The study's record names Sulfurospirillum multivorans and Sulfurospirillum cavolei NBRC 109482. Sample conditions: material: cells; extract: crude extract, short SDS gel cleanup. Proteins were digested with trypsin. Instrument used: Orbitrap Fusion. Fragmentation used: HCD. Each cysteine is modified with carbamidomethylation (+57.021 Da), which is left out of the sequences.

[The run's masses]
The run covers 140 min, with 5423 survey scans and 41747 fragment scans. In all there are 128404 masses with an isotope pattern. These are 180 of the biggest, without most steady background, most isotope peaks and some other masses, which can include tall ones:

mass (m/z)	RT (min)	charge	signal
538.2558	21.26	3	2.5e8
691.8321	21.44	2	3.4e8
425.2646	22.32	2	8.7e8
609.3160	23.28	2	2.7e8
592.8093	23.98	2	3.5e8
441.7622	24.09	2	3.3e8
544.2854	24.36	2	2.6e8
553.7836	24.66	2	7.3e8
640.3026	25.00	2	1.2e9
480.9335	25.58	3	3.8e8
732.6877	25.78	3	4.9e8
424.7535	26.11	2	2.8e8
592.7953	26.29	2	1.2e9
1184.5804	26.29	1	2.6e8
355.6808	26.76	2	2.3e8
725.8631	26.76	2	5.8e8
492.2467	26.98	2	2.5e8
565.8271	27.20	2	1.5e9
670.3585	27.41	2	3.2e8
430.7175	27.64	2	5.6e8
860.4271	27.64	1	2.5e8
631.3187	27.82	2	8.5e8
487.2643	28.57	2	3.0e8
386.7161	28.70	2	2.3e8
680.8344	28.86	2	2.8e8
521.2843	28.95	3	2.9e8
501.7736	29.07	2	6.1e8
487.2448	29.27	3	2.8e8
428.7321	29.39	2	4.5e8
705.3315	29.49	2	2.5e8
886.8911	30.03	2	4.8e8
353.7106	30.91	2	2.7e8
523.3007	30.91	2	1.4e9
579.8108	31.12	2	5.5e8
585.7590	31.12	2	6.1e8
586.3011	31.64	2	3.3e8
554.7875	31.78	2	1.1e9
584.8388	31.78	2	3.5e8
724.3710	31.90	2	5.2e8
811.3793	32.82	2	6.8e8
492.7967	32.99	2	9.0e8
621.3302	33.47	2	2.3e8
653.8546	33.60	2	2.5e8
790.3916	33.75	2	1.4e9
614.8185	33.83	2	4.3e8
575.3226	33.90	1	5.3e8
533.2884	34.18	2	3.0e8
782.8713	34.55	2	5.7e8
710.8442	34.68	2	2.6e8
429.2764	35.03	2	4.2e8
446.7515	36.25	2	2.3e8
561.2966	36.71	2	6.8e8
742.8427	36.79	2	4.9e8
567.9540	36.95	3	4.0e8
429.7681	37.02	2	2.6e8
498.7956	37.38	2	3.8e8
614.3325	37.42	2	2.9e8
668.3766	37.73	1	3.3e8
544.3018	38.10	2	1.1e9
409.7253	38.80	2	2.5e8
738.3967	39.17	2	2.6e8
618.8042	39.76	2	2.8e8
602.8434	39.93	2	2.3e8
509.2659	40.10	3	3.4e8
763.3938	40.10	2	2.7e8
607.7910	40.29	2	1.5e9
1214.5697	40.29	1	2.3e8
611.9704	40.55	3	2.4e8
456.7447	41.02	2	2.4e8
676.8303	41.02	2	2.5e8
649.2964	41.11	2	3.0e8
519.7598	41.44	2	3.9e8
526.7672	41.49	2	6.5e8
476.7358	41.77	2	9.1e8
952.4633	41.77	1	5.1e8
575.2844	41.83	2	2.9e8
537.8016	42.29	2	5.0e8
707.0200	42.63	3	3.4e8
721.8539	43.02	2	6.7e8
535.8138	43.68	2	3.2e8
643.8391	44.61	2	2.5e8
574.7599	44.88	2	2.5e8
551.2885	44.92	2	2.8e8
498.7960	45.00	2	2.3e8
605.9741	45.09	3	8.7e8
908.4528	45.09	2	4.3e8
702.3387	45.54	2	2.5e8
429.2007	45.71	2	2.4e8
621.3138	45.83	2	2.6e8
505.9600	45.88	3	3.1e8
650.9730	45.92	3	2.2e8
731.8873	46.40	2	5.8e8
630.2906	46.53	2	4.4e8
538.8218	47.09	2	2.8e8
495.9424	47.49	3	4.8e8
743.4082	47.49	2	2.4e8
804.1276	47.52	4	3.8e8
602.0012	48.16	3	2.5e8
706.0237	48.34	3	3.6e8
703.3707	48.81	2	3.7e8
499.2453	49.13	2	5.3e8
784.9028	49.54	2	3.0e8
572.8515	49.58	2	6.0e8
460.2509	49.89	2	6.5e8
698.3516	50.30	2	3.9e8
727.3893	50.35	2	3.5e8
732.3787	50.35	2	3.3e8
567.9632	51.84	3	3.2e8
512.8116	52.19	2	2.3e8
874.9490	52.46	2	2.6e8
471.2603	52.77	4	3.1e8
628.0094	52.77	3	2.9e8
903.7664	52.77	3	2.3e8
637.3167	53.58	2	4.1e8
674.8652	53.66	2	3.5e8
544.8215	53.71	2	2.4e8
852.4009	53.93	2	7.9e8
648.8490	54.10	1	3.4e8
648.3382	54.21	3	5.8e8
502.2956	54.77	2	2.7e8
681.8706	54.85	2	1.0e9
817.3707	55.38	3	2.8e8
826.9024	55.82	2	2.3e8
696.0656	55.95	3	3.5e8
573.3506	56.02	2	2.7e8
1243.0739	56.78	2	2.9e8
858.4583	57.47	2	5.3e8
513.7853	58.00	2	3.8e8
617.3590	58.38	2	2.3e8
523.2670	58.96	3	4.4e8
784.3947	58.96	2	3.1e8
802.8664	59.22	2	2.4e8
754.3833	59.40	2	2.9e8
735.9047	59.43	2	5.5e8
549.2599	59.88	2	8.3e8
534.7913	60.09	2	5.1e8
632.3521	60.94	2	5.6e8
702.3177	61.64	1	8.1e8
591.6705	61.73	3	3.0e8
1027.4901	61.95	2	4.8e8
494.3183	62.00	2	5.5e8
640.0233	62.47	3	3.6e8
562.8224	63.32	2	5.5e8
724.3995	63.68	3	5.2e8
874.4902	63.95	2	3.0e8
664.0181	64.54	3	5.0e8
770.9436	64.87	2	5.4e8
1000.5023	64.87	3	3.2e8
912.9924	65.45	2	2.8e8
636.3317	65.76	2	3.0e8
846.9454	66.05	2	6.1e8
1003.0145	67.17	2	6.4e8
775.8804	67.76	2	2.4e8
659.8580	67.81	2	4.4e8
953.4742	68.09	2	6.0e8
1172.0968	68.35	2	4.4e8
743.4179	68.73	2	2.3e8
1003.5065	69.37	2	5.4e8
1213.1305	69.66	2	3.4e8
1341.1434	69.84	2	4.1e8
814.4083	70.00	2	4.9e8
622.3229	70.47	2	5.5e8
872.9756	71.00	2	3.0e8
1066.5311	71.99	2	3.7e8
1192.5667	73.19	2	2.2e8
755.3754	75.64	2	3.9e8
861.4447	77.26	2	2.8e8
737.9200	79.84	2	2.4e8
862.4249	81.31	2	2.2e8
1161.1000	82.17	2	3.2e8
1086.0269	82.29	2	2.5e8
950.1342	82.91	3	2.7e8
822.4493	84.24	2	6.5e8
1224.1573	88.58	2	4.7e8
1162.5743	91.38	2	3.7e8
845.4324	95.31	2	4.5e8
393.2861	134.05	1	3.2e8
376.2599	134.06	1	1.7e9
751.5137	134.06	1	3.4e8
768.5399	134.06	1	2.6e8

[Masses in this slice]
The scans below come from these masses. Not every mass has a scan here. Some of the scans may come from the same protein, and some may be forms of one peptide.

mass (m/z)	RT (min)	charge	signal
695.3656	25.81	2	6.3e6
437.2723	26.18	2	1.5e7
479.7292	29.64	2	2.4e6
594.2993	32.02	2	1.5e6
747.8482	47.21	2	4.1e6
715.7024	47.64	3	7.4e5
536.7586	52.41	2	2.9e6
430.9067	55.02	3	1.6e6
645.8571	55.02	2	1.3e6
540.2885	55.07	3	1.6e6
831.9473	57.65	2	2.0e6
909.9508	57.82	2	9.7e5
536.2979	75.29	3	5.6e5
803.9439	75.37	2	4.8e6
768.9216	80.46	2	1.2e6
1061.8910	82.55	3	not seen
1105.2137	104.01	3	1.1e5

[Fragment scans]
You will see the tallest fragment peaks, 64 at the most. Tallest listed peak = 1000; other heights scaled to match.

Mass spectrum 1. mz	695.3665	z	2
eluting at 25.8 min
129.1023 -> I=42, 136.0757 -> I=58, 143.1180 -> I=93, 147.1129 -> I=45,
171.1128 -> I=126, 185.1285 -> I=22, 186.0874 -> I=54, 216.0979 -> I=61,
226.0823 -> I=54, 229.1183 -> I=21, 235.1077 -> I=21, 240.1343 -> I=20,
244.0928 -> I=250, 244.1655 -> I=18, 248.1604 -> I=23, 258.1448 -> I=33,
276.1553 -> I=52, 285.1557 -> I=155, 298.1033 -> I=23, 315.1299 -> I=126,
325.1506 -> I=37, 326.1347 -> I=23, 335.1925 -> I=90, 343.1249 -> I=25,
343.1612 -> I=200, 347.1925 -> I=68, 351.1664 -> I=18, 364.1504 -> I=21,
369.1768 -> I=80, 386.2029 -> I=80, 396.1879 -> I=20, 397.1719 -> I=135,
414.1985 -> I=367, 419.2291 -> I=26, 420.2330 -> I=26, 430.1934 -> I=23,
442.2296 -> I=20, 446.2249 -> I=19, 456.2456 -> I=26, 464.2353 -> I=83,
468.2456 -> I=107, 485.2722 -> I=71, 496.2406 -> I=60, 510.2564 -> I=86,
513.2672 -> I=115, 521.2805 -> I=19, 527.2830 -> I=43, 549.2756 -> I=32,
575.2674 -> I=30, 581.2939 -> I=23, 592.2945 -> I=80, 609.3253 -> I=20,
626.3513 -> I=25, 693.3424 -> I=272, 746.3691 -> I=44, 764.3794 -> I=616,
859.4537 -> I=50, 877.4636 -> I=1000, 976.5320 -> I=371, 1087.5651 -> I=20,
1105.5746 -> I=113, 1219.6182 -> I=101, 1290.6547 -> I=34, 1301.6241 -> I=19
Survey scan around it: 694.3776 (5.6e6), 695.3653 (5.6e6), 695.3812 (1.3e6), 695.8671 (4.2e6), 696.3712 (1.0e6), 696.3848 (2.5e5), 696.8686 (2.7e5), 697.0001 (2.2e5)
First choice: VANEVIATQESTK
Match confidence: near certain, 99%
Protein: L-aspartate oxidase (nadB, A0AA86AM68)
What each peak is:
129.1023 → y1-H2O
143.1180 → a2
147.1129 → y1
171.1128 → b2
185.1285 → IA internal
186.0874 → AN internal
216.0979 → NE-CO internal
226.0823 → NE-H2O internal
229.1183 → EV internal
244.0928 → NE internal
248.1604 → y2
285.1557 → b3
315.1299 → ANE internal
325.1506 → NEV-H2O internal
335.1925 → y3
343.1612 → NEV internal
386.2029 → a4
396.1879 → b4-H2O
397.1719 → b4-NH3
414.1985 → b4
430.1934 → ATQE internal
446.2249 → y4-H2O
456.2456 → NEVI internal
464.2353 → y4
485.2722 → a5
496.2406 → b5-NH3
513.2672 → b5
575.2674 → y5-NH3
592.2945 → y5
609.3253 → b6-NH3
626.3513 → b6
693.3424 → y6
746.3691 → y7-H2O
764.3794 → y7
859.4537 → y8-H2O
877.4636 → y8
976.5320 → y9
1087.5651 → y10-H2O
1105.5746 → y10
1219.6182 → y11
1290.6547 → y12

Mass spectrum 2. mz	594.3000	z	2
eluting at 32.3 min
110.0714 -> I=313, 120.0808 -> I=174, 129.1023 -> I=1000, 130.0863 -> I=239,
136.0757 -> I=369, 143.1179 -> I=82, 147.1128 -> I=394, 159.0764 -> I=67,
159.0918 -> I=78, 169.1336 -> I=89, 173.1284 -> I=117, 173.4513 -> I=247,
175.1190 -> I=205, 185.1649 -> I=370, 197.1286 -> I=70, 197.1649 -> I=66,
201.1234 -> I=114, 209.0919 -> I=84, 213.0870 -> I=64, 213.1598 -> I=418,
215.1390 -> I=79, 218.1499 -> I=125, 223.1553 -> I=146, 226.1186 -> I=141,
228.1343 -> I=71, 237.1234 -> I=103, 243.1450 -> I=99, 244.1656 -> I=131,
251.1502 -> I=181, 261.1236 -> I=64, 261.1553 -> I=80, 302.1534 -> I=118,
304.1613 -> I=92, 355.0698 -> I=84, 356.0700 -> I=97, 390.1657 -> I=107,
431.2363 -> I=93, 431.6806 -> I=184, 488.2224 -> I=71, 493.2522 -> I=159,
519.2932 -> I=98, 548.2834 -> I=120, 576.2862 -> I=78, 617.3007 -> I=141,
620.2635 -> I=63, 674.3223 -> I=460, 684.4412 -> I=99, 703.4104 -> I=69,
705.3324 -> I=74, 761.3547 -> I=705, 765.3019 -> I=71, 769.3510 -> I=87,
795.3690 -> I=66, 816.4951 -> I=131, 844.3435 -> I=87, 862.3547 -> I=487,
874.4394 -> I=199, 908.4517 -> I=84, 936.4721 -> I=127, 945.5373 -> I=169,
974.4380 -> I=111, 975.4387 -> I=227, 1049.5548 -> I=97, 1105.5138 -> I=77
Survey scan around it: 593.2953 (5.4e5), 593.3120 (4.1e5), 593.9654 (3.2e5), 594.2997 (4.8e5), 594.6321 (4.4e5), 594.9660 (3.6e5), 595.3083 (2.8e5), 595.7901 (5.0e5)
First choice: unassigned

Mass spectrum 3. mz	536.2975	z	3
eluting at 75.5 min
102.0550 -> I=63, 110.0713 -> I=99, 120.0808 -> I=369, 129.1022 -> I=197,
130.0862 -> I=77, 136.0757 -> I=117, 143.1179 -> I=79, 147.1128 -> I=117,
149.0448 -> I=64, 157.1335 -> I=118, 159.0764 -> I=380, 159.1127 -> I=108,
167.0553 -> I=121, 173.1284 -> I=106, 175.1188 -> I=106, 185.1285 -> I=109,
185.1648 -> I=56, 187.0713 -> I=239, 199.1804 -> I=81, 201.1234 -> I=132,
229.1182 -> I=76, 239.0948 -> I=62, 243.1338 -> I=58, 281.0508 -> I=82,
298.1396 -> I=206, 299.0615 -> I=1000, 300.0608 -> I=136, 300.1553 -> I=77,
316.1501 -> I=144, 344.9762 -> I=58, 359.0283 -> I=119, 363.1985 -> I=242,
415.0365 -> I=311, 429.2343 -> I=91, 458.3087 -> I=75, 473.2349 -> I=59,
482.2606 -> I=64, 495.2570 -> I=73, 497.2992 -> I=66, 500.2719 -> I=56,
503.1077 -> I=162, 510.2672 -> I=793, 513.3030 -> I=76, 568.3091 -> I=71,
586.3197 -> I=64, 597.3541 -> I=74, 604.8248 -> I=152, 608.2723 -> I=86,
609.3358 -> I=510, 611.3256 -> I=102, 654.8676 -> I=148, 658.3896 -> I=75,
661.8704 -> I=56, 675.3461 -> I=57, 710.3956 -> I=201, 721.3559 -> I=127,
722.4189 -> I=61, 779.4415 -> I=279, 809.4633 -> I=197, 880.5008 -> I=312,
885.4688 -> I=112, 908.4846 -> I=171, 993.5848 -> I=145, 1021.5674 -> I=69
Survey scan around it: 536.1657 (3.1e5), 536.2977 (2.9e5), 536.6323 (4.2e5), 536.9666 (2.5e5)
First choice: LASNSLLEGLVFSTR
Match confidence: near certain, 99%
Protein: L-aspartate oxidase (nadB, A0AA86AM68)
What each peak is:
102.0550 → immonium E
120.0808 → immonium F
157.1335 → a2
175.1188 → y1
185.1285 → b2
300.1553 → LEG internal
363.1985 → y3
473.2349 → b5
510.2672 → y4
568.3091 → b6-H2O
586.3197 → b6
609.3358 → y5
722.4189 → y6
779.4415 → y7
885.4688 → b9
908.4846 → y8
1021.5674 → y9

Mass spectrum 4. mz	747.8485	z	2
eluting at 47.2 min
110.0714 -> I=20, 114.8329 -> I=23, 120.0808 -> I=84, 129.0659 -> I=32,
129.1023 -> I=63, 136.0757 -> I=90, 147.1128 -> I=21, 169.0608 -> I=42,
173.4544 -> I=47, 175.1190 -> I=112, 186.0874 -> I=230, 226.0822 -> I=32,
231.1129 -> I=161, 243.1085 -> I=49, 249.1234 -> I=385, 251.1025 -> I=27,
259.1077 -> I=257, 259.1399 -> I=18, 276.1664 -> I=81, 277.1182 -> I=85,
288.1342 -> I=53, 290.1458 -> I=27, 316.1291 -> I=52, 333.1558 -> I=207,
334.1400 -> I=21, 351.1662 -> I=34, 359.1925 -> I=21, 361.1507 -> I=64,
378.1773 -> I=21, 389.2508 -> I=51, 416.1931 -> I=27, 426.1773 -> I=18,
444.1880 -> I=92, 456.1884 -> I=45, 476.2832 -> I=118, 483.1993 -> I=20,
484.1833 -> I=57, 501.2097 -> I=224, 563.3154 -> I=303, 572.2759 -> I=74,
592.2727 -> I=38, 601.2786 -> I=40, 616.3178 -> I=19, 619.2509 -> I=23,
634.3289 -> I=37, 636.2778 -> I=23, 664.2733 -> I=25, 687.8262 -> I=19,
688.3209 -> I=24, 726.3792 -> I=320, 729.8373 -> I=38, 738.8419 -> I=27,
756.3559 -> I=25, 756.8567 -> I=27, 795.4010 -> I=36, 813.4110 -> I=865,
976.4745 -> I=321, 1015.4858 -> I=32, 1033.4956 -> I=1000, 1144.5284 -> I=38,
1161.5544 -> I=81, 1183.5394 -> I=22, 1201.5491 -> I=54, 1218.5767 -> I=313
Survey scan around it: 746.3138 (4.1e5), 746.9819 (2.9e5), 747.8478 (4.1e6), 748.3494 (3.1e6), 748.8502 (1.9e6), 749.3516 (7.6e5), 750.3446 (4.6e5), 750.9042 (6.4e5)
First choice: EFGQGYSYSSLTR
Match confidence: near certain, 99%
Protein: Cytoplasmic protein (SMUL_0931, A0AA86DXN2)
What each peak is:
120.0808 → immonium F
136.0757 → immonium Y
175.1190 → y1
186.0874 → GQ internal
243.1085 → GQG internal
249.1234 → a2
251.1025 → YS internal
259.1077 → b2-H2O
259.1399 → y2-NH3
276.1664 → y2
277.1182 → b2
316.1291 → b3-H2O
333.1558 → FGQ internal
334.1400 → b3
389.2508 → y3
444.1880 → b4-H2O
476.2832 → y4
501.2097 → b5-H2O
563.3154 → y5
572.2759 → y10-H2O 2+
601.2786 → y11-NH3 2+
664.2733 → b6-H2O
726.3792 → y6
738.8419 → p-H2O 2+
795.4010 → y7-H2O
813.4110 → y7
976.4745 → y8
1015.4858 → y9-H2O
1033.4956 → y9
1144.5284 → y10-NH3
1161.5544 → y10
1201.5491 → y11-NH3
1218.5767 → y11

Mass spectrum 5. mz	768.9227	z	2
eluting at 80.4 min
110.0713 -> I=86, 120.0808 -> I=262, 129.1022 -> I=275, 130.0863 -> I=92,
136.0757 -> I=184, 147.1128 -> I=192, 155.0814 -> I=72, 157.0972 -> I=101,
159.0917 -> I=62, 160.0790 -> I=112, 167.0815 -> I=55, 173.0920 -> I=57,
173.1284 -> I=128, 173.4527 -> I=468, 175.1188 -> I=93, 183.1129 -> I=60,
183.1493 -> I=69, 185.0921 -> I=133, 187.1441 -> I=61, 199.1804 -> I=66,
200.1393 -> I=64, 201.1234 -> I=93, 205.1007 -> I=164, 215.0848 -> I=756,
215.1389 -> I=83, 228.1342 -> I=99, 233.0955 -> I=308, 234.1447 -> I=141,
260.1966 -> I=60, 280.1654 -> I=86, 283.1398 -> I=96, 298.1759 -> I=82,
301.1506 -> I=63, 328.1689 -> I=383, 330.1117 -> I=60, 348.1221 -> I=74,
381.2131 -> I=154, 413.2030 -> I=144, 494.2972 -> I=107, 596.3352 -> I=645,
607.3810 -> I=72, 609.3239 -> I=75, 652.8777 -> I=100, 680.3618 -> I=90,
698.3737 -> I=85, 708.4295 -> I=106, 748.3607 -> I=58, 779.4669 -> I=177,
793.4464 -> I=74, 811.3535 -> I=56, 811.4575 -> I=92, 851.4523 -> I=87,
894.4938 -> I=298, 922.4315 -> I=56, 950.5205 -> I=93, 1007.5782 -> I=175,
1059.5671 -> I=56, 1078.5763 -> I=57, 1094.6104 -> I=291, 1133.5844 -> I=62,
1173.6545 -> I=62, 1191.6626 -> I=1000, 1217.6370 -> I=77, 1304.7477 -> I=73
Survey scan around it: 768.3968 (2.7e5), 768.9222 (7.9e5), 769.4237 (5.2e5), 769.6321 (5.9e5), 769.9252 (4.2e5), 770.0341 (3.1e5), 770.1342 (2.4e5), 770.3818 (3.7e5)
First choice: MTLPSLDATLLFSK
Match confidence: near certain, 99%
Protein: Membrane-bound AsmA1 family protein (SMUL_1440, A0AA86ANI8)
What each peak is:
120.0808 → immonium F
129.1022 → y1-H2O
130.0863 → y1-NH3
147.1128 → y1
155.0814 → AT-H2O internal
157.0972 → PS-CO internal
167.0815 → PS-H2O internal
173.0920 → AT internal
173.1284 → SL-CO internal
183.1129 → SL-H2O internal
185.0921 → PS internal
187.1441 → TL-CO internal
201.1234 → SL internal
205.1007 → a2
215.0848 → b2-H2O
215.1389 → TL internal
233.0955 → b2
234.1447 → y2
280.1654 → LPS-H2O internal
298.1759 → LPS internal
328.1689 → b3-H2O
381.2131 → y3
413.2030 → PSLD internal
494.2972 → y4
596.3352 → y11 2+
607.3810 → y5
652.8777 → y12 2+
708.4295 → y6
779.4669 → y7
894.4938 → y8
1007.5782 → y9
1094.6104 → y10
1173.6545 → y11-H2O
1191.6626 → y11
1304.7477 → y12

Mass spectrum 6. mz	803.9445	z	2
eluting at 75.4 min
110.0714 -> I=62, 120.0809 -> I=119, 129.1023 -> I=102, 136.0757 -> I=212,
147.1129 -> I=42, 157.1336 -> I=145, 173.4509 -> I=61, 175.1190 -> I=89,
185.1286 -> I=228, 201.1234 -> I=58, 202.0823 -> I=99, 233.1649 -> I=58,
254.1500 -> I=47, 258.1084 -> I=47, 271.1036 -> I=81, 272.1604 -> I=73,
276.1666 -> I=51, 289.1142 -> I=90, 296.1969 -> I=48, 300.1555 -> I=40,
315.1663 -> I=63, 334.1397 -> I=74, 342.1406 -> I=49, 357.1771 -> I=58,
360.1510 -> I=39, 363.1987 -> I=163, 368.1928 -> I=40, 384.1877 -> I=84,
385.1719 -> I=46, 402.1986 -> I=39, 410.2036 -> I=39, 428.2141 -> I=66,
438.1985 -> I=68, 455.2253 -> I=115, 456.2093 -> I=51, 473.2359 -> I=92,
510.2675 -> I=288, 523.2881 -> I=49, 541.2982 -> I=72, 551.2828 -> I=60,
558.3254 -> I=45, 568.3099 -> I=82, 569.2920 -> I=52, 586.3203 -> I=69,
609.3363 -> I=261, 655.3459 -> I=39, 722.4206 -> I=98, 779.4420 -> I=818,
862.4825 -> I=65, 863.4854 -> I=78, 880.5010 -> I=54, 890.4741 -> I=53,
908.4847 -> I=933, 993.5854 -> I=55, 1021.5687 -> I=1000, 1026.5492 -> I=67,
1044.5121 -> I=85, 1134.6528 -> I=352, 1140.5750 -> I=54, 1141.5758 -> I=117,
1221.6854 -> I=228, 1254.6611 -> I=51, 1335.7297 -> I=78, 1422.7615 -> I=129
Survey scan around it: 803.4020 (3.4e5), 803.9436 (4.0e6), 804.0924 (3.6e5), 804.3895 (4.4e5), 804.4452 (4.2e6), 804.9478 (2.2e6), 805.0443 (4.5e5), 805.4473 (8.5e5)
Same neutral mass as scan 3, in a different charge state and at about the same time. The peaks in common include scan 3's y1, y3, y4, y5, y6, y7, y8 and y9.
First choice: LASNSLLEGLVFSTR
Match confidence: near certain, 99%
Protein: L-aspartate oxidase (nadB, A0AA86AM68)
What each peak is:
120.0809 → immonium F
157.1336 → a2
175.1190 → y1
185.1286 → b2
201.1234 → SL internal
202.0823 → SN internal
254.1500 → b3-H2O
271.1036 → SNS-H2O internal
272.1604 → b3
276.1666 → y2
289.1142 → SNS internal
300.1555 → LEG internal
315.1663 → NSL internal
360.1510 → ASNS internal
363.1987 → y3
368.1928 → b4-H2O
402.1986 → SNSL internal
455.2253 → b5-H2O
456.2093 → b5-NH3
473.2359 → b5
510.2675 → y4
558.3254 → a6
568.3099 → b6-H2O
569.2920 → b6-NH3
586.3203 → b6
609.3363 → y5
722.4206 → y6
779.4420 → y7
890.4741 → y8-H2O
908.4847 → y8
1021.5687 → y9
1134.6528 → y10
1221.6854 → y11
1335.7297 → y12
1422.7615 → y13

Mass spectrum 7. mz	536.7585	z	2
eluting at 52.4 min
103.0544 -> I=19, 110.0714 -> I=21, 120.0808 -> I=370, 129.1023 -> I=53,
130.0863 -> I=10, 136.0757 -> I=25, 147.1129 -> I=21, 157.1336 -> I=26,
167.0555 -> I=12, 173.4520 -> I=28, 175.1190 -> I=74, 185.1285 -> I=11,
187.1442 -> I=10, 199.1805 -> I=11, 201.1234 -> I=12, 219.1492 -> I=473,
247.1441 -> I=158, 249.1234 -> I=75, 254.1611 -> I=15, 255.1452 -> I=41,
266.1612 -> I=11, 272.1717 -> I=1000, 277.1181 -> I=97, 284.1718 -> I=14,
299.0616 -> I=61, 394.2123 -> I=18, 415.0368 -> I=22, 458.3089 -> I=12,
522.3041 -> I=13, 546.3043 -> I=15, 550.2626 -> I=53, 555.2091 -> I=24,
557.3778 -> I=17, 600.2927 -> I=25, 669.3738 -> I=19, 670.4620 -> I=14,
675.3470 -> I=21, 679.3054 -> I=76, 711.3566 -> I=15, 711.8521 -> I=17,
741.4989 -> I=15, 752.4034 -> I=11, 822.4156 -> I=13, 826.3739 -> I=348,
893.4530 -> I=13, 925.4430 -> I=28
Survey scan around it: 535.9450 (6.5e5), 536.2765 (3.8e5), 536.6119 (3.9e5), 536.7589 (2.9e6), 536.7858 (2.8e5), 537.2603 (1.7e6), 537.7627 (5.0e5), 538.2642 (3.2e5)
First choice: FVFEYDPR
Match confidence: near certain, 99%
Protein: L-aspartate oxidase (nadB, A0AA86AM68)
What each peak is:
120.0808 → immonium F
136.0757 → immonium Y
175.1190 → y1
219.1492 → a2
247.1441 → b2
249.1234 → FE-CO internal
254.1611 → y2-H2O
255.1452 → y2-NH3
272.1717 → y2
277.1181 → FE internal
394.2123 → b3
550.2626 → y4
555.2091 → FEYD internal
679.3054 → y5
826.3739 → y6
925.4430 → y7

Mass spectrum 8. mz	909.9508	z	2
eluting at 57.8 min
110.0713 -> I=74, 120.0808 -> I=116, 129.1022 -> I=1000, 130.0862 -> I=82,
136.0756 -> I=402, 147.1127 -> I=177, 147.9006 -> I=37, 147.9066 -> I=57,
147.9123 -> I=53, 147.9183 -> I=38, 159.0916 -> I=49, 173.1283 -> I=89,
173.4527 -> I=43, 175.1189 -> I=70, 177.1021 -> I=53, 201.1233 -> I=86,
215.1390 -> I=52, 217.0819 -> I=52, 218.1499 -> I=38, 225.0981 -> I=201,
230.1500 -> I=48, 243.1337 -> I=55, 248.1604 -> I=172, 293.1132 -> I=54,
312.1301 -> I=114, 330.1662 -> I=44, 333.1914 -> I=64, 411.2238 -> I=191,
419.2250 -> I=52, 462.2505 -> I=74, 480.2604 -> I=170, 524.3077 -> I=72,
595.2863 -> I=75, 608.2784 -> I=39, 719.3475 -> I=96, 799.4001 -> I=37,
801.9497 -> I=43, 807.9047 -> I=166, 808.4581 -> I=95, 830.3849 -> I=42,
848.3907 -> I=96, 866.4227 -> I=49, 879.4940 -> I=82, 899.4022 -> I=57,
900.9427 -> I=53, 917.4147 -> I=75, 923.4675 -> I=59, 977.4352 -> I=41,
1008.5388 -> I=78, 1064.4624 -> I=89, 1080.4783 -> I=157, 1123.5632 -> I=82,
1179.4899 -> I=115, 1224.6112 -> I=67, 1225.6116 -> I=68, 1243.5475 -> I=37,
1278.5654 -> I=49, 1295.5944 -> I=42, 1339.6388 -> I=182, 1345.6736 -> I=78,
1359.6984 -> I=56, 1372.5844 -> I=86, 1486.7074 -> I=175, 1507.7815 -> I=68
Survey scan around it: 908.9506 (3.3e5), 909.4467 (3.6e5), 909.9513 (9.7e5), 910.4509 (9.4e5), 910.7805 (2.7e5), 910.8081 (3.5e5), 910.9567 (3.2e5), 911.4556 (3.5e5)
First choice: GFKFDTDEAGNLLYTK
Match confidence: near certain, 99%
Protein: L-aspartate oxidase (nadB, A0AA86AM68)
What each peak is:
120.0808 → immonium F
129.1022 → y1-H2O
130.0862 → y1-NH3
136.0756 → immonium Y
147.1127 → y1
177.1021 → a2
217.0819 → DT internal
230.1500 → y2-H2O
248.1604 → y2
333.1914 → b3
411.2238 → y3
462.2505 → b4-H2O
480.2604 → b4
524.3077 → y4
595.2863 → b5
807.9047 → y14 2+
808.4581 → y7
879.4940 → y8
900.9427 → p-H2O 2+
1008.5388 → y9
1123.5632 → y10
1224.6112 → y11
1225.6116 → y11 M+1
1278.5654 → b12-NH3
1295.5944 → b12
1339.6388 → y12
1486.7074 → y13

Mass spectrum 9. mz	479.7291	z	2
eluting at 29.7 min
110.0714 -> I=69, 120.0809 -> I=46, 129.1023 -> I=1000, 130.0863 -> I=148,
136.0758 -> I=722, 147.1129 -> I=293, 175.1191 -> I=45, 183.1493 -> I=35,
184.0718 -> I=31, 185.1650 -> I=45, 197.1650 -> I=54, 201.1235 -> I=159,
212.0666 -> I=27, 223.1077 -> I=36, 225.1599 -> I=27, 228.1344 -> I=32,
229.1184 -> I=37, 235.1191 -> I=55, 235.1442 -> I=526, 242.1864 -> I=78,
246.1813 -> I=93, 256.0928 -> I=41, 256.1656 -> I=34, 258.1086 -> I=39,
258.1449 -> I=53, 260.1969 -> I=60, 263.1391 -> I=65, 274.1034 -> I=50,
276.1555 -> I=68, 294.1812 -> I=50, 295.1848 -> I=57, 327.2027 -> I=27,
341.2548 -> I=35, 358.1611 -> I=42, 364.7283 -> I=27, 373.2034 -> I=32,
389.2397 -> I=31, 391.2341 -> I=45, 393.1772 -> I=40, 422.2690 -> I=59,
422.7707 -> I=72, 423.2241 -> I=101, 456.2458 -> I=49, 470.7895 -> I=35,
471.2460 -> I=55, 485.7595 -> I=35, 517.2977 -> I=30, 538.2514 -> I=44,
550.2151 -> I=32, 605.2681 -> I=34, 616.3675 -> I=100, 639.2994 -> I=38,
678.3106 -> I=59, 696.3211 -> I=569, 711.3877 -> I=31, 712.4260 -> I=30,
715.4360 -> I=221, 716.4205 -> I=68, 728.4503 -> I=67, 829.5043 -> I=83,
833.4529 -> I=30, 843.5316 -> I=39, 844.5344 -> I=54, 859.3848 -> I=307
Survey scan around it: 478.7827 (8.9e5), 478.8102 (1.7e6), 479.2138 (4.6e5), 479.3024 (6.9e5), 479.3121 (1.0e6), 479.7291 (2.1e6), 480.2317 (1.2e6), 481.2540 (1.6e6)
First choice: VYGTDFEK
Match confidence: near certain, 99%
Protein: HIT family hydrolase (SMUL_1629, A0AA86AN85)
What each peak is:
120.0809 → immonium F
129.1023 → y1-H2O
130.0863 → y1-NH3
136.0758 → immonium Y
147.1129 → y1
235.1442 → a2
256.0928 → GTD-H2O internal
258.1449 → y2-H2O
263.1391 → b2
274.1034 → GTD internal
276.1555 → y2
423.2241 → y3
538.2514 → y4
639.2994 → y5
678.3106 → y6-H2O
696.3211 → y6
859.3848 → y7

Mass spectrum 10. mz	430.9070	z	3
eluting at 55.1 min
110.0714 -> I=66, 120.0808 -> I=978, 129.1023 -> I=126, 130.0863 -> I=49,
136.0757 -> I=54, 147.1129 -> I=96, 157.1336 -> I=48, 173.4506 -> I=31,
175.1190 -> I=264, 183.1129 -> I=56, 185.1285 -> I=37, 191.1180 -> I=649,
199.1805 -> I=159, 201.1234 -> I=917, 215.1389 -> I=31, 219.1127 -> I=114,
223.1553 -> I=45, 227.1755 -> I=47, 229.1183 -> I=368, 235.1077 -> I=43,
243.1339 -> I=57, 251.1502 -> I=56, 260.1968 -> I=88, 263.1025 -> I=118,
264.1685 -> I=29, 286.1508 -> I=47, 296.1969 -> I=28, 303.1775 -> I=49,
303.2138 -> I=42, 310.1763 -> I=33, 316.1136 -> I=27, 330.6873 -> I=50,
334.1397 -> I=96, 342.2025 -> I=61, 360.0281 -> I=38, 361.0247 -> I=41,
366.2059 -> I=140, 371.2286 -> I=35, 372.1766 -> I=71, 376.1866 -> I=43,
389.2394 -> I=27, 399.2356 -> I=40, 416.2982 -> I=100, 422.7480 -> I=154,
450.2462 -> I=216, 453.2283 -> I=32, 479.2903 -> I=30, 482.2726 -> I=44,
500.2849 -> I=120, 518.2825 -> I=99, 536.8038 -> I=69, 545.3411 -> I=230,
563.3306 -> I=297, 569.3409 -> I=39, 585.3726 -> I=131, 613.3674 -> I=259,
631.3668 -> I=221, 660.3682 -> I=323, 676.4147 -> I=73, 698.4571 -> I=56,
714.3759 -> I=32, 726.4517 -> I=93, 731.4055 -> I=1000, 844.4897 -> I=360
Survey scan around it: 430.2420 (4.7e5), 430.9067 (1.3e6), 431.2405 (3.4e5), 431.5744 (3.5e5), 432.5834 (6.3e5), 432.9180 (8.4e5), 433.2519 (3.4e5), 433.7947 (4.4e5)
First choice: AFDLIADELKR
Match confidence: near certain, 99%
Protein: trimethylamine-N-oxide reductase (SMUL_0500, A0AA86DYU4)
What each peak is:
120.0808 → immonium F
157.1336 → IA-CO internal
175.1190 → y1
185.1285 → IA internal
191.1180 → a2
199.1805 → LI-CO internal
215.1389 → EL-CO internal
219.1127 → b2
227.1755 → LI internal
235.1077 → FD-CO internal
243.1339 → EL internal
263.1025 → FD internal
264.1685 → y4-H2O 2+
303.2138 → y2
316.1136 → ADE internal
330.6873 → y5 2+
334.1397 → b3
366.2059 → y6 2+
371.2286 → ELK internal
376.1866 → FDL internal
416.2982 → y3
422.7480 → y7 2+
479.2903 → y8 2+
536.8038 → y9 2+
545.3411 → y4
660.3682 → y5
714.3759 → y6-NH3
731.4055 → y6
844.4897 → y7
Probably mixed in: DLLEELK/2 at m/z 430.24, with y1 147.1129, b2 229.1183, y2 260.1968, b3 342.2025, y3 389.2394, y4 518.2825, y5 631.3668

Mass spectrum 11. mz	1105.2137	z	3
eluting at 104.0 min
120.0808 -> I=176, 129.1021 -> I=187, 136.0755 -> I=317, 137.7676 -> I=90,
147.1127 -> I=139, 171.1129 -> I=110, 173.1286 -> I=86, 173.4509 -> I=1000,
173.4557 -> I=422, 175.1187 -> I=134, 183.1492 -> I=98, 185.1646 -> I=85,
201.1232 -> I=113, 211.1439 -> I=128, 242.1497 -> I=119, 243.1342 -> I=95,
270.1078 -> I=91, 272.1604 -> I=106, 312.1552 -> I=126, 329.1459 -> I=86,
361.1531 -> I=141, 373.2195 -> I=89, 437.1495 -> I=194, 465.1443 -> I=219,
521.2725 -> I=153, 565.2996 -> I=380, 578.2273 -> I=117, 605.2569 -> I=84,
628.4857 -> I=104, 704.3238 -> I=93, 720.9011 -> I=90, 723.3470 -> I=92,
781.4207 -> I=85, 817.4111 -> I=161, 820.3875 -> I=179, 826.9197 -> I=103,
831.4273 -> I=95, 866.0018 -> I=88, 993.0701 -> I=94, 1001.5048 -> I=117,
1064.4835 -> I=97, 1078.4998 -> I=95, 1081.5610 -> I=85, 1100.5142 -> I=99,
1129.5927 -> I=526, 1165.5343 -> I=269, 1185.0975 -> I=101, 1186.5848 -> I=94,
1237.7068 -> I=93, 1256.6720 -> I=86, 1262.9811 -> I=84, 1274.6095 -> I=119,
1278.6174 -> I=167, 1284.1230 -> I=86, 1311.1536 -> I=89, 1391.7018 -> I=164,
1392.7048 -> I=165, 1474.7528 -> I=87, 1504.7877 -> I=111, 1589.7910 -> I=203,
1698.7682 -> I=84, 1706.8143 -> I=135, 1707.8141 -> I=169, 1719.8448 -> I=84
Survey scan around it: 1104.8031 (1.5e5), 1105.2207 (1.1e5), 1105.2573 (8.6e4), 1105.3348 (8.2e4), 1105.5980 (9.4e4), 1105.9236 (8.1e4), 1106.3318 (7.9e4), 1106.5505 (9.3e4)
First choice: none found

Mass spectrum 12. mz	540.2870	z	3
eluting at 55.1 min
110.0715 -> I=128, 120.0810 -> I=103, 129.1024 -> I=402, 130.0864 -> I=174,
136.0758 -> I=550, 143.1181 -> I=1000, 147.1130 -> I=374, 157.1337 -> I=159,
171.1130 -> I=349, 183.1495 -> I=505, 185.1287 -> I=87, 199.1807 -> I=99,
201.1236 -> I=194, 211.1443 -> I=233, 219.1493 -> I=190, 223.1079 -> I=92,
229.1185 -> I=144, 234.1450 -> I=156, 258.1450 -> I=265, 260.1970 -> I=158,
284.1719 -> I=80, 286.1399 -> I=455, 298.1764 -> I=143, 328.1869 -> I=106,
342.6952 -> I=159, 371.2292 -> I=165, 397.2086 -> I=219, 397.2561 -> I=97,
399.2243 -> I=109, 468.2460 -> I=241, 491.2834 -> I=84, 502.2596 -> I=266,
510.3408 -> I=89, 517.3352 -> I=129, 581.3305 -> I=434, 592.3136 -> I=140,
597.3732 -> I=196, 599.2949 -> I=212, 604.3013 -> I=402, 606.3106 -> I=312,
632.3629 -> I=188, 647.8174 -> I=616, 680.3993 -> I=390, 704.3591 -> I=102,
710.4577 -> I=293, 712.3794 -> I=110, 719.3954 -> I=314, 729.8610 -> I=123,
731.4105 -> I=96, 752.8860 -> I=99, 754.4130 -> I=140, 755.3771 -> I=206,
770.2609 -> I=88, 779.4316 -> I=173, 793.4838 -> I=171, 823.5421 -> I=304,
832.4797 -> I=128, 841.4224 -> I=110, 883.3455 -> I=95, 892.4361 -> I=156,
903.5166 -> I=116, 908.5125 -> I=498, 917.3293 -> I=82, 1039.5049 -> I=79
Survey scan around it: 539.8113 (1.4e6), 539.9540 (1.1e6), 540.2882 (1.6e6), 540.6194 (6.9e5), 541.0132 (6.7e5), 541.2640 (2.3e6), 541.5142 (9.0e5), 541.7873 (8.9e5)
First choice: IPISPAFHYSMGGIK via the M+1 peak
Match confidence: near certain, 99%
Protein: L-aspartate oxidase (nadB, A0AA86AM68)
What each peak is:
110.0715 → immonium H
120.0810 → immonium F
129.1024 → y1-H2O
130.0864 → y1-NH3
136.0758 → immonium Y
147.1130 → y1
183.1495 → a2
211.1443 → b2
260.1970 → y2
298.1764 → PIS internal
502.2596 → y14 3+
592.3136 → y6
604.3013 → y11 2+
647.8174 → y12 2+
704.3591 → y13 2+
752.8860 → y14 2+
755.3771 → y7
892.4361 → y8
1039.5049 → y9

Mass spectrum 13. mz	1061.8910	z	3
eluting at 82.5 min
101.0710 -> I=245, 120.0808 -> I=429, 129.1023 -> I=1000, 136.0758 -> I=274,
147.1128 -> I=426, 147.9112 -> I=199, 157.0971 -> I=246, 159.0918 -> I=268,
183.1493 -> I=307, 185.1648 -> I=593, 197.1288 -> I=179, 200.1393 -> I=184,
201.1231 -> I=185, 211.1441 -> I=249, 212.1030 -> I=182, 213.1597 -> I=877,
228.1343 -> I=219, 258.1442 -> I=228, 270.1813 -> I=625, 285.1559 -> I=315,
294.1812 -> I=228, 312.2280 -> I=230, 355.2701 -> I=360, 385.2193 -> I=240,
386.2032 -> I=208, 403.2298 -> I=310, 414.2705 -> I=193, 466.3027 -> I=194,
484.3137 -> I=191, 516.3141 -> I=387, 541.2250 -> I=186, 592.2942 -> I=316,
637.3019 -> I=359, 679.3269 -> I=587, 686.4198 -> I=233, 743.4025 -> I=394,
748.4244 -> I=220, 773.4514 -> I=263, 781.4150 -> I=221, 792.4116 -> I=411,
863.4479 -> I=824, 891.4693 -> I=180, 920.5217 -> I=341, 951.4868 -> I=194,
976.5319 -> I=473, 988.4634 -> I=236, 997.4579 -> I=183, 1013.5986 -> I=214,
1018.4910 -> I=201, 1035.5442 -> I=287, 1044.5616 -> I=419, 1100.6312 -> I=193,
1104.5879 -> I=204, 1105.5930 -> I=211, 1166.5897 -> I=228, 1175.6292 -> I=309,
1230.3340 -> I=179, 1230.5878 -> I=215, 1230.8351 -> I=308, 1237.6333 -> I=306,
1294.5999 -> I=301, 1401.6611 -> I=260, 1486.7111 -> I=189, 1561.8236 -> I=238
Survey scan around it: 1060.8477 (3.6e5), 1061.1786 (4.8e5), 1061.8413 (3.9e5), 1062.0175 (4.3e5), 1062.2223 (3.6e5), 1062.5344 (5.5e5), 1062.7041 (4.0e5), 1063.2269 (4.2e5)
First choice: INLQNVTTPLLDNGEPVQNFDIALTTNTK
Match confidence: toss-up, 55%
Protein: Membrane-bound AsmA1 family protein (SMUL_1440, A0AA86ANI8), if the peptide is right
What each peak is:
101.0710 → immonium Q
120.0808 → immonium F
129.1023 → y1-H2O
147.1128 → y1
200.1393 → a2
228.1343 → b2
748.4244 → y7
781.4150 → y14 2+
976.5319 → y9
1105.5930 → y10-H2O
1237.6333 → y11
1561.8236 → y14

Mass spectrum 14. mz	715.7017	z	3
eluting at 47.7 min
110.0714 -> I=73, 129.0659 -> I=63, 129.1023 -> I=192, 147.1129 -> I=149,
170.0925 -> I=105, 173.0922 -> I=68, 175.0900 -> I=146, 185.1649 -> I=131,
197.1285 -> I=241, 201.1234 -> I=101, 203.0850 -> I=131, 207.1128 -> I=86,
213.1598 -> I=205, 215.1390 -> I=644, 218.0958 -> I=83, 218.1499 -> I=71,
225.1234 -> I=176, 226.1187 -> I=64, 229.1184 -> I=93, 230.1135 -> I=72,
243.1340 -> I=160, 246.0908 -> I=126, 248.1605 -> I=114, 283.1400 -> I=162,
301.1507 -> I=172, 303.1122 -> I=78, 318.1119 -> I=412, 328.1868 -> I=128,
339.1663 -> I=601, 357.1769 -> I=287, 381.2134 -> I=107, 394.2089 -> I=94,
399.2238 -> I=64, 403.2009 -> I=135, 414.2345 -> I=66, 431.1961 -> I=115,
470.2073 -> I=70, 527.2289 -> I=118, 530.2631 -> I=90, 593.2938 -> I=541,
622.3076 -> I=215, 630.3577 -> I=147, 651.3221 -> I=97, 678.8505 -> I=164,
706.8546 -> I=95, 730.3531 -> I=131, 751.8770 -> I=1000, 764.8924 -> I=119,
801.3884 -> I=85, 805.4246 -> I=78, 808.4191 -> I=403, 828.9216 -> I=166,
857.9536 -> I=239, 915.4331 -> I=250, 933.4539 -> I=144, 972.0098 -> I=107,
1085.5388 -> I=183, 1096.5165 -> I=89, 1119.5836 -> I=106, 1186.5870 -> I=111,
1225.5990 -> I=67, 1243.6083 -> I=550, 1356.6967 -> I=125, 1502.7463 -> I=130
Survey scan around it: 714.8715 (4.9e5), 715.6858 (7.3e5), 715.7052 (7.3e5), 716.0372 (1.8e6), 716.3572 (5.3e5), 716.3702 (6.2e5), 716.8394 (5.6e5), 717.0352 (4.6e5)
First choice: MADIVLPATTEQERNDITK
Match confidence: very likely, 90%
Protein: trimethylamine-N-oxide reductase (SMUL_0500, A0AA86DYU4)
What each peak is:
129.1023 → y1-H2O
147.1129 → y1
175.0900 → a2
203.0850 → b2
248.1605 → y2
318.1119 → b3
328.1868 → DIV internal
399.2238 → ADIV internal
403.2009 → a4
431.1961 → b4
530.2631 → b5
751.8770 → y13 2+
808.4191 → y14 2+
857.9536 → y15 2+
972.0098 → y17 2+
1502.7463 → y13
Probably mixed in: EINMGATAIGTGINAHPDYAK/3 at m/z 715.35, with y2 218.1499, b2 243.1340, b3 357.1769, y3 381.2134, y5 593.2938, y6 730.3531, y7 801.3884, y8 915.4331, y10 1085.5388, y11 1186.5870, y12 1243.6083, y13 1356.6967

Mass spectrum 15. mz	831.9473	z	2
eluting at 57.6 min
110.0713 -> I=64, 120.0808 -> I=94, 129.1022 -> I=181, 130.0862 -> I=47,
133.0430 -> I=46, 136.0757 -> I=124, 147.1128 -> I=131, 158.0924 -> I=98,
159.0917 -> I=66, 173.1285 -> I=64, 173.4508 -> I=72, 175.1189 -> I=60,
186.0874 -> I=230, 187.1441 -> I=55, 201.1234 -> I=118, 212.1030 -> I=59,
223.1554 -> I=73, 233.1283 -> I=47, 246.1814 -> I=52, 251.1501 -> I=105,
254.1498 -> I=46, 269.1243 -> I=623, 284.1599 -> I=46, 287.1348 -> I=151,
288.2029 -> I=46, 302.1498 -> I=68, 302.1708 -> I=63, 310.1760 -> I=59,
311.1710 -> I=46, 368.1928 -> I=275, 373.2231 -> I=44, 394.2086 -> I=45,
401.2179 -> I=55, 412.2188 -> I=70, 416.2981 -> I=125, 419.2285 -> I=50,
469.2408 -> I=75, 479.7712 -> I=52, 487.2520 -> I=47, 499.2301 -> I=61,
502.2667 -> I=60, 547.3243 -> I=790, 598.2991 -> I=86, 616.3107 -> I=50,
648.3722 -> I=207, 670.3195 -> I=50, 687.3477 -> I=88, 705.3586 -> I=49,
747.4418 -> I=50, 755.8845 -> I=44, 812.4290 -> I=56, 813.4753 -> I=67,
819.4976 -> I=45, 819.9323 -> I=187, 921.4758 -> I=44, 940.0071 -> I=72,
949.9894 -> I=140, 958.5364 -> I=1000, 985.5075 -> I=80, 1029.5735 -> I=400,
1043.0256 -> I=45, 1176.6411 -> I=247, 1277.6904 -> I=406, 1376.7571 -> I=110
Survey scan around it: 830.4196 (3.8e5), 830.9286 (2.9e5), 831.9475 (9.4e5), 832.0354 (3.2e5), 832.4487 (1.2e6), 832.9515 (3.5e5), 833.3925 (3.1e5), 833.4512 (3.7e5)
First choice: NATVTFAPNVTPGFVK
Match confidence: near certain, 99%
Protein: Membrane-bound AsmA1 family protein (SMUL_1440, A0AA86ANI8)
What each peak is:
120.0808 → immonium F
129.1022 → y1-H2O
130.0862 → y1-NH3
147.1128 → y1
158.0924 → a2
173.1285 → TV-CO internal
186.0874 → b2
201.1234 → TV internal
212.1030 → PN internal
246.1814 → y2
269.1243 → b3-H2O
284.1599 → TVT-H2O internal
287.1348 → b3
302.1498 → PGF internal
302.1708 → TVT internal
311.1710 → PNV internal
368.1928 → b4-H2O
401.2179 → PGFV internal
412.2188 → PNVT internal
419.2285 → VTFA internal
469.2408 → b5-H2O
479.7712 → y9 2+
487.2520 → b5
547.3243 → y5
616.3107 → b6-H2O
648.3722 → y6
687.3477 → b7-H2O
705.3586 → b7
747.4418 → y7
958.5364 → y9
1029.5735 → y10
1176.6411 → y11
1277.6904 → y12
1376.7571 → y13

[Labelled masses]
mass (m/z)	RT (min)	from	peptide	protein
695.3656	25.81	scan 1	VANEVIATQESTK	nadB
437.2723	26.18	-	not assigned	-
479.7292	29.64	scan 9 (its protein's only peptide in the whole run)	VYGTDFEK	HIT family hydrolase (A0AA86AN85) (rests on one peptide)
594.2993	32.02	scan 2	not assigned	-
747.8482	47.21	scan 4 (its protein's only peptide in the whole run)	EFGQGYSYSSLTR	Cytoplasmic protein (A0AA86DXN2) (rests on one peptide)
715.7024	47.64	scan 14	MADIVLPATTEQERNDITK	trimethylamine-N-oxide reductase (A0AA86DYU4)
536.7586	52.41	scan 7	FVFEYDPR	nadB
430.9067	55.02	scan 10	AFDLIADELKR	trimethylamine-N-oxide reductase (A0AA86DYU4)
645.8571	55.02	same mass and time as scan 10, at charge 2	AFDLIADELKR	trimethylamine-N-oxide reductase (A0AA86DYU4)
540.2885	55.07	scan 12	IPISPAFHYSMGGIK via the M+1 peak	nadB
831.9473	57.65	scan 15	NATVTFAPNVTPGFVK	Membrane-bound AsmA1 family protein (A0AA86ANI8)
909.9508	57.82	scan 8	GFKFDTDEAGNLLYTK	nadB
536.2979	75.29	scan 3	LASNSLLEGLVFSTR	nadB
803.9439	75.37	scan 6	LASNSLLEGLVFSTR	nadB
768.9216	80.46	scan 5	MTLPSLDATLLFSK	Membrane-bound AsmA1 family protein (A0AA86ANI8)
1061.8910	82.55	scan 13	INLQNVTTPLLDNGEPVQNFDIALTTNTK (uncertain)	Membrane-bound AsmA1 family protein (A0AA86ANI8), if the peptide is right
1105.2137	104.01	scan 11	not assigned	-

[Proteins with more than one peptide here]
- Scans 1, 3, 6, 7, 8 and 12: 5 peptides of L-aspartate oxidase (nadB, A0AA86AM68). These scans cover residues 96-111, 257-264, 323-337 and 367-394 of its 486 residues.
- Scans 5 and 15: 2 peptides of Membrane-bound AsmA1 family protein (SMUL_1440, A0AA86ANI8). These scans cover residues 265-280 and 473-486 of its 853 residues. Scan 13 may belong here too.
- Scans 10 and 14: 2 peptides of trimethylamine-N-oxide reductase (SMUL_0500, A0AA86DYU4). These scans cover residues 125-135 and 534-552 of its 849 residues.